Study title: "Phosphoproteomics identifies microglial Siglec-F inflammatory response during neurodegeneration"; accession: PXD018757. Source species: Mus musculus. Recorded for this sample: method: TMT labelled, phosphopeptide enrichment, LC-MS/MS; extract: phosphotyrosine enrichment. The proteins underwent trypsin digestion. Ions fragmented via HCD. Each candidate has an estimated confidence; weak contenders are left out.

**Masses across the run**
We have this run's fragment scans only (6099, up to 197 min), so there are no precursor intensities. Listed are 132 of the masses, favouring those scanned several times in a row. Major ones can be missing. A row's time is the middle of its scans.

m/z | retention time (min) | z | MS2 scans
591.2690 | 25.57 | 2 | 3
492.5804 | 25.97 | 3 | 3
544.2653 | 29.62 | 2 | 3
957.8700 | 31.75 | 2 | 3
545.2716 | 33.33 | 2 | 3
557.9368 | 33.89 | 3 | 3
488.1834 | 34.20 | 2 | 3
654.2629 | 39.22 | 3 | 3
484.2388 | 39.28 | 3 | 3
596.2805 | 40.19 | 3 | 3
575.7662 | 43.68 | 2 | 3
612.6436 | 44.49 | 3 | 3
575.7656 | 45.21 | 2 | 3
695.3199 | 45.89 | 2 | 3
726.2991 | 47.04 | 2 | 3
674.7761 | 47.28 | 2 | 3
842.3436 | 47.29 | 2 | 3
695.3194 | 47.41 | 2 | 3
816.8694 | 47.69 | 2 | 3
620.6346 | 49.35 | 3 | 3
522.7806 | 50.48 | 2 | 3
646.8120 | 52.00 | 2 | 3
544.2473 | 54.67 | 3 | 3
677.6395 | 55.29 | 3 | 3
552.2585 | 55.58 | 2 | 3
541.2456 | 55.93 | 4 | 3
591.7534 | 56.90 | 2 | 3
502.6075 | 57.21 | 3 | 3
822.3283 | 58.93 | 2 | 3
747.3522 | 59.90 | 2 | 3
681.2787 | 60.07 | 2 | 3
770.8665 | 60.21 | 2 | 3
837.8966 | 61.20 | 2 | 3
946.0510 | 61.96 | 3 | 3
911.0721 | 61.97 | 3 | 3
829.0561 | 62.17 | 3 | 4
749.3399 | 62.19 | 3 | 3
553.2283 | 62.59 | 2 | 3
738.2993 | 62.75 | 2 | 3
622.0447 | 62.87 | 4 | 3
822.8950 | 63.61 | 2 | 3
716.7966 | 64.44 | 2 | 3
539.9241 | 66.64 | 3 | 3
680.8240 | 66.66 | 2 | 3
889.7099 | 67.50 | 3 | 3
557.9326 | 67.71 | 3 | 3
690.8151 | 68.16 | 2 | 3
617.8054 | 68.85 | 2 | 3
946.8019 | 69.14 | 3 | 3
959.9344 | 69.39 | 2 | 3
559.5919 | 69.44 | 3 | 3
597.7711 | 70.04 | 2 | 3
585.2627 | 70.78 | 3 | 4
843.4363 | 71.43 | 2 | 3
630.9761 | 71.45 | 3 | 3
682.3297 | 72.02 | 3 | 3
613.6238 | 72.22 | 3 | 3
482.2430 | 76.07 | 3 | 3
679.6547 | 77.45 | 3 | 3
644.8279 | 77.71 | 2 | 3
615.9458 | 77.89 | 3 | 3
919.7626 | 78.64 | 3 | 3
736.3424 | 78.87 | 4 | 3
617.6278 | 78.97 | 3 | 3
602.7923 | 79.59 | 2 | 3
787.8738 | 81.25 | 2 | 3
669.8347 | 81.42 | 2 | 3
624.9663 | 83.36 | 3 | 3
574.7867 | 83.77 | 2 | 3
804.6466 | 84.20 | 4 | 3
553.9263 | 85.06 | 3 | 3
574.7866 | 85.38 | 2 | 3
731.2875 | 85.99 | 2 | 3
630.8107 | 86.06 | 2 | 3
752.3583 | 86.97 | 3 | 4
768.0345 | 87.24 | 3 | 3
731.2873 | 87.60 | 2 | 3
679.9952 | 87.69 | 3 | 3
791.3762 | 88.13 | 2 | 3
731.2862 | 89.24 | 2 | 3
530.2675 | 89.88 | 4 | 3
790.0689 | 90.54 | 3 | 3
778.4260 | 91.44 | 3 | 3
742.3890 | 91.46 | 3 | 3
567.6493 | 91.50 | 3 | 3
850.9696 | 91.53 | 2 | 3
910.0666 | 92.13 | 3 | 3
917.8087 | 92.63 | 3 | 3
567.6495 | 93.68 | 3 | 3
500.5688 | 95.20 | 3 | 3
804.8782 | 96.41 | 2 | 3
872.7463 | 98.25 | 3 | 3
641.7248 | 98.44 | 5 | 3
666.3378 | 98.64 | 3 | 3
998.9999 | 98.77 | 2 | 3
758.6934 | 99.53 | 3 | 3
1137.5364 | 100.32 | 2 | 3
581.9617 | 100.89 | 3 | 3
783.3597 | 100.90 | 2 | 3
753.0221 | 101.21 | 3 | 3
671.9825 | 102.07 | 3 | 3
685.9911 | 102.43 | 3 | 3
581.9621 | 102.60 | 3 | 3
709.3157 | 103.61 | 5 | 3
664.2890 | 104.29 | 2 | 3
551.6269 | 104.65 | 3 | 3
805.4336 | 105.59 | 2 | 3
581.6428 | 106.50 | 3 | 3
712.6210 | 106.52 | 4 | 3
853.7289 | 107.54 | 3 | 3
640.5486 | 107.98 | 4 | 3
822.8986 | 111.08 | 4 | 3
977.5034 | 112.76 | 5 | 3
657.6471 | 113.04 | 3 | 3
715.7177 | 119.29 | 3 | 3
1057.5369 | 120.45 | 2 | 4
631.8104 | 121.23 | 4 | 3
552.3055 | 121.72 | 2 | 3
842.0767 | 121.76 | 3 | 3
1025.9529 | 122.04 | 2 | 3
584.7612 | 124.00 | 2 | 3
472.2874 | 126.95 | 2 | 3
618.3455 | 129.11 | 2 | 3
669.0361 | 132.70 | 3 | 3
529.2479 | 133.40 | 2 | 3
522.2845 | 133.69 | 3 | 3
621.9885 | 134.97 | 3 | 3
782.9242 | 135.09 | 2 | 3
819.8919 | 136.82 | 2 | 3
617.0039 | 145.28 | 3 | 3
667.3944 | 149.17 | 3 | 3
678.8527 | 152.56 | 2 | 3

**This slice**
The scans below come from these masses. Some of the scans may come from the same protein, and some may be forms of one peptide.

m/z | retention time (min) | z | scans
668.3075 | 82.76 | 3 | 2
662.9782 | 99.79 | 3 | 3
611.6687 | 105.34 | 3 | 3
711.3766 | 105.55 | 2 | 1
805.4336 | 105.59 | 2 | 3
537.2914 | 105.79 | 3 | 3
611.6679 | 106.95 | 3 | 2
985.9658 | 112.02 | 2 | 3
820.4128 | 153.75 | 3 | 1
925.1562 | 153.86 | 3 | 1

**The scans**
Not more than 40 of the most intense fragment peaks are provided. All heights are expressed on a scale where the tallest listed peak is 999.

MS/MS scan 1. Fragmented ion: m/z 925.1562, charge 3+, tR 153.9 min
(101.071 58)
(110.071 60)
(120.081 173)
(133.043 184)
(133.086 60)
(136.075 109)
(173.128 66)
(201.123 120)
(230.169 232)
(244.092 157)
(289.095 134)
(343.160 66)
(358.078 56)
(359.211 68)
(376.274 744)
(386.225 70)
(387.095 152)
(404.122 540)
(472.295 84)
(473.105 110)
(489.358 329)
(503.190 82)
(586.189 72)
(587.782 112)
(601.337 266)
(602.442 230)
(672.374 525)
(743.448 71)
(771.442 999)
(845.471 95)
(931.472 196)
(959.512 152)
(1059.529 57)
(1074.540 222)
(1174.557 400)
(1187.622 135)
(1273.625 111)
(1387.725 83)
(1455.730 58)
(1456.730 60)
Fragment assignments: immonium Q at 101.07, immonium C(cam) at 133.04, immonium Y at 136.08, int. LS-CO at 173.13, int. LS at 201.12, whole tag at 230.17, int. QD at 244.09, int. C(cam)Q at 289.10, int. QDV at 343.16, int. NY(ph) at 358.08, b1 at 359.21, y1 at 376.27, int. C(cam)QD at 404.12, b2 at 472.30, int. DNY(ph) at 473.11, y2 at 489.36, int. VC(cam)QD at 503.19, int. LDNY(ph) at 586.19, b3 at 601.34, y3 at 602.44, b4 at 672.37, a5 at 743.45, b5 at 771.44, y4 at 845.47, b6 at 931.47, y5 at 959.51, b7 at 1059.53, y6 at 1074.54, b8 at 1174.56, y7 at 1187.62, b9 at 1273.63, b11-H2O at 1455.73, b11-H2O 13C at 1456.73
Call: (tmt)-ELEAVC(cam)QDVLSLLDNY(ph)LIK(tmt)
Certainty: very strong, 99%
Source protein: 14-3-3 protein gamma (Ywhag, P61982)

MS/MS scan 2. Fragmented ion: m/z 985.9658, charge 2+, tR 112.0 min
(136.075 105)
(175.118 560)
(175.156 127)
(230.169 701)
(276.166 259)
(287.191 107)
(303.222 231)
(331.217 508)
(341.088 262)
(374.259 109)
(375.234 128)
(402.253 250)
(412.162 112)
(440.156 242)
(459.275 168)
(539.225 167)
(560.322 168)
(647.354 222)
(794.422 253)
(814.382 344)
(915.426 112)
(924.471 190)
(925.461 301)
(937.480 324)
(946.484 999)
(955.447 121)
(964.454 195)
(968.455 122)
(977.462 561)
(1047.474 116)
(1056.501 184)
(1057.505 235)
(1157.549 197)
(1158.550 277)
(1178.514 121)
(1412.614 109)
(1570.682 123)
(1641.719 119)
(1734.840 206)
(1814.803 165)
Fragment assignments: immonium Y at 136.08, y1 at 175.12, whole tag at 230.17, y2 at 276.17, a1 at 303.22, b1 at 331.22, int. PY(ph) at 341.09, a2 at 374.26, y3 at 375.23, b2 at 402.25, int. PY(ph)V at 440.16, b3 at 459.28, int. PY(ph)VV at 539.23, b4 at 560.32, b5 at 647.35, b6 at 794.42, y6 at 814.38, y7 at 915.43, b7 at 925.46, b8 at 1056.50, b8 13C at 1057.51, b9 at 1157.55, b9 13C at 1158.55
Call: (tmt)-TAGTSFMMTPY(ph)VVTR
Certainty: very strong, 99%
Source protein: Mitogen-activated protein kinase 8 (Mapk8, Q91Y86) (or a close relative)

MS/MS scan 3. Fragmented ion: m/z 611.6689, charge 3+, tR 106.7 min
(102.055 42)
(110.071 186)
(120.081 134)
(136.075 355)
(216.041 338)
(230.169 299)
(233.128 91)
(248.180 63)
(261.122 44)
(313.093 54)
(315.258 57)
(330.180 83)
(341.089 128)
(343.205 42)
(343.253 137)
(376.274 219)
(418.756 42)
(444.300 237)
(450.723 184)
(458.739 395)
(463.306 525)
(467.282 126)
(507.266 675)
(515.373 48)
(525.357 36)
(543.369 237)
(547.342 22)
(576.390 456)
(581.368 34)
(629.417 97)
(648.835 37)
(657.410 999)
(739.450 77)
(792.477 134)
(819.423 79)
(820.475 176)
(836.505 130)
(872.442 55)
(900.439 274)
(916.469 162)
Fragment assignments: immonium Y at 136.08, immonium Y(ph) at 216.04, whole tag at 230.17, int. PY-CO at 233.13, int. PY at 261.12, int. Y(ph)P-CO at 313.09, a1 at 315.26, int. Y(ph)P at 341.09, b1 at 343.25, y1 at 376.27, y5^2 at 418.76, b2 at 444.30, y2 at 463.31, y6^2 at 467.28, a3 at 515.37, b3-H2O at 525.36, b3 at 543.37, y3 at 576.39, a4 at 629.42, b4 at 657.41, y4 at 739.45, y5 at 836.51, a5 at 872.44, b5 at 900.44
Call: (tmt)-ITVNY(ph)PPYISK(tmt)
Certainty: strong, 95%
Source protein: Opioid binding protein/cell adhesion molecule-like (Opcml, G5E8G3)

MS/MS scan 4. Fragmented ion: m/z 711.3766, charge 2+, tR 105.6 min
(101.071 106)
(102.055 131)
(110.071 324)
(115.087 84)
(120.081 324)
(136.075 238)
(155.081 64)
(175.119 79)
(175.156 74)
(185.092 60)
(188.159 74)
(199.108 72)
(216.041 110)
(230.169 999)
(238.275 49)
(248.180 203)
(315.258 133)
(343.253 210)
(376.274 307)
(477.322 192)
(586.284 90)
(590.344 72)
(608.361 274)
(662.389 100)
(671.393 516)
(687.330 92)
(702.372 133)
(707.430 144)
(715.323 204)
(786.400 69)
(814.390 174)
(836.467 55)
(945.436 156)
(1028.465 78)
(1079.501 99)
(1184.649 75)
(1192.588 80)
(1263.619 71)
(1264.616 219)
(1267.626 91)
Fragment assignments: immonium E at 102.06, immonium Y at 136.08, immonium Y(ph) at 216.04, whole tag at 230.17, a1 at 315.26, b1 at 343.25, y1 at 376.27, y2 at 477.32, b2 at 586.28, y3 at 608.36, precursor-H3PO4^2 at 662.39, a3 at 687.33, precursor-H2O^2 at 702.37, y4 at 707.43, b3 at 715.32, a4 at 786.40, b4 at 814.39, y5 at 836.47, b5 at 945.44, b6-H2O at 1028.47, y6 at 1079.50
Call: (tmt)-LY(ph)EVMTK(tmt)
Certainty: very strong, 99%
Source protein: Amphiphysin (Amph, Q7TQF7)

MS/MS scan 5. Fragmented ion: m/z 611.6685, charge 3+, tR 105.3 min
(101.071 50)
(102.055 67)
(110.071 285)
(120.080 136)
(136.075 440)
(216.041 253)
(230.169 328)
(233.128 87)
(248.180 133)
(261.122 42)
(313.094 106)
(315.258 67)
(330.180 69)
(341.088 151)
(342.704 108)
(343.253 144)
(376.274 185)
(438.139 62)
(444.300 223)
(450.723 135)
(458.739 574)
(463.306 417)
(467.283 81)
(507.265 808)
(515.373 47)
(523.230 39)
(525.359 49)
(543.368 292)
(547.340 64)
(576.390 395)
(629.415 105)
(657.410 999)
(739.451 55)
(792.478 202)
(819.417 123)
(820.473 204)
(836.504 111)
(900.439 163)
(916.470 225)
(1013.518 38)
Same precursor as scan 3. A modification may sit on another residue here, which would move the fragments between the two sites. Shared peaks include scan 3's b1, b2, b3, b4, y1, y2 and y3.
Fragment assignments: immonium Y at 136.08, immonium Y(ph) at 216.04, whole tag at 230.17, int. YP-CO at 233.13, int. YP at 261.12, int. PY(ph)-CO at 313.09, a1 at 315.26, int. PY(ph) at 341.09, b1 at 343.25, y1 at 376.27, int. PPY(ph) at 438.14, b2 at 444.30, y5^2 at 458.74, y2 at 463.31, y6^2 at 507.27, a3 at 515.37, b3-H2O at 525.36, b3 at 543.37, y3 at 576.39, a4 at 629.42, b4 at 657.41, a5 at 792.48, y4 at 819.42, b5 at 820.47, y5 at 916.47, y6 at 1013.52
Call: (tmt)-ITVNYPPY(ph)ISK(tmt)
Certainty: strong, 85%
Also possible: (tmt)-ITVNY(ph)PPYISK(tmt) [very weak, 15%]
Positional isomers that this scan does not fully resolve.
Source protein: Opioid binding protein/cell adhesion molecule-like (Opcml, G5E8G3)

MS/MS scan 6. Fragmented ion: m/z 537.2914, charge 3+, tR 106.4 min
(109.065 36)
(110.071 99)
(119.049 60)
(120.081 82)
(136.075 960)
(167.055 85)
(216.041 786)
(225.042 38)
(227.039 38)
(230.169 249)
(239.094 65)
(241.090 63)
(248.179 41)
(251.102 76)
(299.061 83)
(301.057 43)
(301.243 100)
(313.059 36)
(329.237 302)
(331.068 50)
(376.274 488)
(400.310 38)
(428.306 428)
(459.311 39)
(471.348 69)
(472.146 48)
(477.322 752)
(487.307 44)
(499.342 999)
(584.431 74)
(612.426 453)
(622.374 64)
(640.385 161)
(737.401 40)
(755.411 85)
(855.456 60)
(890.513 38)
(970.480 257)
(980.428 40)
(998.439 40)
Fragment assignments: immonium Y at 136.08, immonium Y(ph) at 216.04, whole tag at 230.17, a1 at 301.24, b1 at 329.24, y1 at 376.27, a2 at 400.31, b2 at 428.31, y2-H2O at 459.31, a3 at 471.35, int. IY(ph)D at 472.15, y2 at 477.32, b3 at 499.34, a4 at 584.43, b4 at 612.43, y3-H2O at 622.37, y3 at 640.39, y4-H2O at 737.40, y4 at 755.41, b5 at 855.46, b6 at 970.48, y5-H2O at 980.43, y5 at 998.44
Call: (tmt)-VVAIY(ph)DYTK(tmt)
Certainty: very strong, 99%
Source protein: Abl interactor 1 (Abi1, Q8CBW3) (or a close relative)

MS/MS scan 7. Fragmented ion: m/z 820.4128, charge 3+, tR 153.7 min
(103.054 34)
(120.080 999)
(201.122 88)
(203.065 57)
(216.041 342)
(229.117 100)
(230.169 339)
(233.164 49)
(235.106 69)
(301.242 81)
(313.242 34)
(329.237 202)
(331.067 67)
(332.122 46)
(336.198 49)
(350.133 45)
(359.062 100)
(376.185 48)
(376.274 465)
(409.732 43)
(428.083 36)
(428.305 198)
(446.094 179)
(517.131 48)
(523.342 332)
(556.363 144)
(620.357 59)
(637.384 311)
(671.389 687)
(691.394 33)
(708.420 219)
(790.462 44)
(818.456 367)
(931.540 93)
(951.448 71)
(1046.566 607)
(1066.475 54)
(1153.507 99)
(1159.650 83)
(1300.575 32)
Fragment assignments: immonium F at 120.08, int. ID-CO at 201.12, int. SD at 203.07, immonium Y(ph) at 216.04, int. ID at 229.12, whole tag at 230.17, int. FS at 235.11, a1 at 301.24, b1 at 329.24, int. DY(ph)-CO at 331.07, int. FSD-H2O at 332.12, int. FSD at 350.13, int. DY(ph) at 359.06, int. DFI at 376.19, y1 at 376.27, int. SDY(ph)-H2O at 428.08, b2 at 428.31, int. SDY(ph) at 446.09, int. SDY(ph)A at 517.13, y2 at 523.34, b3 at 556.36, y3-NH3 at 620.36, y3 at 637.38, b4 at 671.39, y4-NH3 at 691.39, y4 at 708.42, a5 at 790.46, b5 at 818.46, b6 at 931.54, y5 at 951.45, b7 at 1046.57, y6 at 1066.48, y7 at 1153.51, b8 at 1159.65, y8 at 1300.58
Call: (tmt)-VVQDFIDIFSDY(ph)ANFK(tmt)
Certainty: very strong, 99%
Source protein: Receptor-type tyrosine-protein phosphatase epsilon (Ptpre, P49446)

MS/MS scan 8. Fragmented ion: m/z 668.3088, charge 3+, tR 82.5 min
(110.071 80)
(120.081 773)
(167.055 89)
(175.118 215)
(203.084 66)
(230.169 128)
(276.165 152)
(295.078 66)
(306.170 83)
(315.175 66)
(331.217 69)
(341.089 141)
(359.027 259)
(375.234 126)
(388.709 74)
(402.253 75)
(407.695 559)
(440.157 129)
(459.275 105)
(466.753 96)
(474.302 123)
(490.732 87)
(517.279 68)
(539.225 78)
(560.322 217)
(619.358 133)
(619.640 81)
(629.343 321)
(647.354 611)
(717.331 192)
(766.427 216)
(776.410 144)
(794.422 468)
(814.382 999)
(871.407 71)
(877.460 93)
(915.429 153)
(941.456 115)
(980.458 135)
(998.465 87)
Relative to scan 2, this peptide measures about 31.99 Da heavier. Recurring here: that scan's b4, b5, b6, y1, y2, y3, y6 and y7.
Fragment assignments: immonium F at 120.08, y1 at 175.12, whole tag at 230.17, y2 at 276.17, int. M(ox)M(ox) at 295.08, b1 at 331.22, int. PY(ph) at 341.09, y3 at 375.23, b2 at 402.25, y6^2 at 407.70, int. PY(ph)V at 440.16, b3 at 459.28, y4 at 474.30, int. PY(ph)VV at 539.23, b4 at 560.32, a5 at 619.36, b5-H2O at 629.34, b5 at 647.35, y5 at 717.33, a6 at 766.43, b6-H2O at 776.41, b6 at 794.42, y6 at 814.38, b7-CH4SO at 877.46, y7 at 915.43, b7 at 941.46, y8-CH4SO at 998.47
Call: (tmt)-TAGTSFM(ox)M(ox)TPY(ph)VVTR
Certainty: very strong, 99%
Source protein: Mitogen-activated protein kinase 8 (Mapk8, Q91Y86) (or a close relative)

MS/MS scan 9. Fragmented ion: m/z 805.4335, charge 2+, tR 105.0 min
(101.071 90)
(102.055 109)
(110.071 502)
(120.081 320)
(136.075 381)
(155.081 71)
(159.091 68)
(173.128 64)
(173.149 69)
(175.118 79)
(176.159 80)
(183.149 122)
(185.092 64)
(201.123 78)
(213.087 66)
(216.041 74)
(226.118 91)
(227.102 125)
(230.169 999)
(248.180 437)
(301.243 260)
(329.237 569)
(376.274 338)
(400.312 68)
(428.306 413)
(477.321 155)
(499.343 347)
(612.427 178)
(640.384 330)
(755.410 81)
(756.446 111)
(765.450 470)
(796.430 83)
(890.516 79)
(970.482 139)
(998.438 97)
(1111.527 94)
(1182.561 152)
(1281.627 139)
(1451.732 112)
The same neutral mass as scan 6, in a different charge state. Recurring here: scan 6's b3, b4, b6, y1, y2, y3, y4 and y5.
Fragment assignments: immonium Y at 136.08, immonium Y(ph) at 216.04, whole tag at 230.17, a1 at 301.24, b1 at 329.24, y1 at 376.27, a2 at 400.31, b2 at 428.31, y2 at 477.32, b3 at 499.34, b4 at 612.43, y3 at 640.38, y4 at 755.41, precursor-H3PO4^2 at 756.45, precursor-H2O^2 at 796.43, b6 at 970.48, y5 at 998.44, y6 at 1111.53, y7 at 1182.56, y8 at 1281.63
Call: (tmt)-VVAIY(ph)DYTK(tmt)
Certainty: very strong, 99%
Source protein: Abl interactor 1 (Abi1, Q8CBW3) (or a close relative)

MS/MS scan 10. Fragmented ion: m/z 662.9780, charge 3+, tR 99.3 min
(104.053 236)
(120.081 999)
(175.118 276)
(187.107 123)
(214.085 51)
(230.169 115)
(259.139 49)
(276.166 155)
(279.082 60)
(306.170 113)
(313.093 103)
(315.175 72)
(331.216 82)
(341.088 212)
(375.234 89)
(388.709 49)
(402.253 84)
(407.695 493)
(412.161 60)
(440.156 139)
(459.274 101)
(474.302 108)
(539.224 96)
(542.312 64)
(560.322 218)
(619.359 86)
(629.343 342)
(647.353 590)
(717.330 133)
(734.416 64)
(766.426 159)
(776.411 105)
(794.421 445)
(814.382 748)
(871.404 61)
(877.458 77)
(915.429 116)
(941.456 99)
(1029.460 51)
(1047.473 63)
Against scan 8, the neutral mass is about 15.99 Da lighter. Recurring here: that scan's y1, y2, y3, y4, y5, y6, y6^2 and y7.
Fragment assignments: immonium M at 104.05, immonium F at 120.08, y1 at 175.12, whole tag at 230.17, y2-NH3 at 259.14, y2 at 276.17, int. M(ox)M at 279.08, int. PY(ph)-CO at 313.09, b1 at 331.22, int. PY(ph) at 341.09, y3 at 375.23, b2 at 402.25, y6^2 at 407.70, int. PY(ph)V at 440.16, b3 at 459.27, y4 at 474.30, int. PY(ph)VV at 539.22, b4-H2O at 542.31, b4 at 560.32, a5 at 619.36, b5-H2O at 629.34, b5 at 647.35, y5 at 717.33, a6 at 766.43, b6-H2O at 776.41, b6 at 794.42, y6 at 814.38, b7-CH4SO at 877.46, y7 at 915.43, b7 at 941.46
Call: (tmt)-TAGTSFM(ox)MTPY(ph)VVTR
Certainty: strong, 85%
Also possible: (tmt)-TAGTSFMM(ox)TPY(ph)VVTR [very weak, 15%]
Positional isomers that this scan does not fully resolve.
Source protein: Mitogen-activated protein kinase 8 (Mapk8, Q91Y86) (or a close relative)

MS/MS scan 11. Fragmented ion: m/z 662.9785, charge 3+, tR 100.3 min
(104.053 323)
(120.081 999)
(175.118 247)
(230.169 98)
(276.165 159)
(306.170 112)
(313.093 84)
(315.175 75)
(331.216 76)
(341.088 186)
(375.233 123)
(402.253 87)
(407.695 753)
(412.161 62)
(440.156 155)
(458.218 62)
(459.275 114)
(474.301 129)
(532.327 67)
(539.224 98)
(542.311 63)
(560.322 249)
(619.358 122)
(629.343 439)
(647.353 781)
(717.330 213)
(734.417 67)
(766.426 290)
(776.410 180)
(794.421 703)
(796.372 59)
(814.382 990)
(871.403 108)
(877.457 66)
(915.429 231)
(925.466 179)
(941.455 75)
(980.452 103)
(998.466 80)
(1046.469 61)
Same precursor as scan 10. The peaks in common include that scan's y1, y2, y3, y4, y5, y6, y6^2 and y7.
Fragment assignments: immonium M at 104.05, immonium F at 120.08, y1 at 175.12, whole tag at 230.17, y2 at 276.17, int. PY(ph)-CO at 313.09, b1 at 331.22, int. PY(ph) at 341.09, y3 at 375.23, b2 at 402.25, y6^2 at 407.70, int. PY(ph)V at 440.16, y7^2 at 458.22, b3 at 459.28, y4 at 474.30, a4 at 532.33, int. PY(ph)VV at 539.22, b4-H2O at 542.31, b4 at 560.32, a5 at 619.36, b5-H2O at 629.34, b5 at 647.35, y5 at 717.33, a6 at 766.43, b6-H2O at 776.41, b6 at 794.42, y6-H2O at 796.37, y6 at 814.38, b7-CH4SO at 877.46, y7 at 915.43, b7 at 941.46, y8 at 1046.47
Call: (tmt)-TAGTSFM(ox)MTPY(ph)VVTR
Certainty: strong, 90%
Also possible: (tmt)-TAGTSFMM(ox)TPY(ph)VVTR [very weak, 10%]
Positional isomers that this scan does not fully resolve.
Source protein: Mitogen-activated protein kinase 8 (Mapk8, Q91Y86) (or a close relative)

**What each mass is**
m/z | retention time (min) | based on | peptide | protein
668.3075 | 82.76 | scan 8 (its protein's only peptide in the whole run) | (tmt)-TAGTSFM(ox)M(ox)TPY(ph)VVTR | Mapk8 (or a close relative) (rests on one peptide)
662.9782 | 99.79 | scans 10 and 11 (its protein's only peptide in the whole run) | (tmt)-TAGTSFM(ox)MTPY(ph)VVTR (site uncertain) | Mapk8 (or a close relative) (rests on one peptide)
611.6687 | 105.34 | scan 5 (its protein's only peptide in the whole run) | (tmt)-ITVNYPPY(ph)ISK(tmt) (site uncertain) | Opcml (rests on one peptide)
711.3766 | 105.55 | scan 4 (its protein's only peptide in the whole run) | (tmt)-LY(ph)EVMTK(tmt) | Amph (rests on one peptide)
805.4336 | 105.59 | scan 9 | (tmt)-VVAIY(ph)DYTK(tmt) | Abi1 (or a close relative)
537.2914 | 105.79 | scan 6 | (tmt)-VVAIY(ph)DYTK(tmt) | Abi1 (or a close relative)
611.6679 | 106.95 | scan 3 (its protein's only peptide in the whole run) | (tmt)-ITVNY(ph)PPYISK(tmt) | Opcml (rests on one peptide)
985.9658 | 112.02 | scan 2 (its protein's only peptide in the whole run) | (tmt)-TAGTSFMMTPY(ph)VVTR | Mapk8 (or a close relative) (rests on one peptide)
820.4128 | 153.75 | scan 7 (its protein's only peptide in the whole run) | (tmt)-VVQDFIDIFSDY(ph)ANFK(tmt) | Ptpre (rests on one peptide)
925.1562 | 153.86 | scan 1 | (tmt)-ELEAVC(cam)QDVLSLLDNY(ph)LIK(tmt) | Ywhag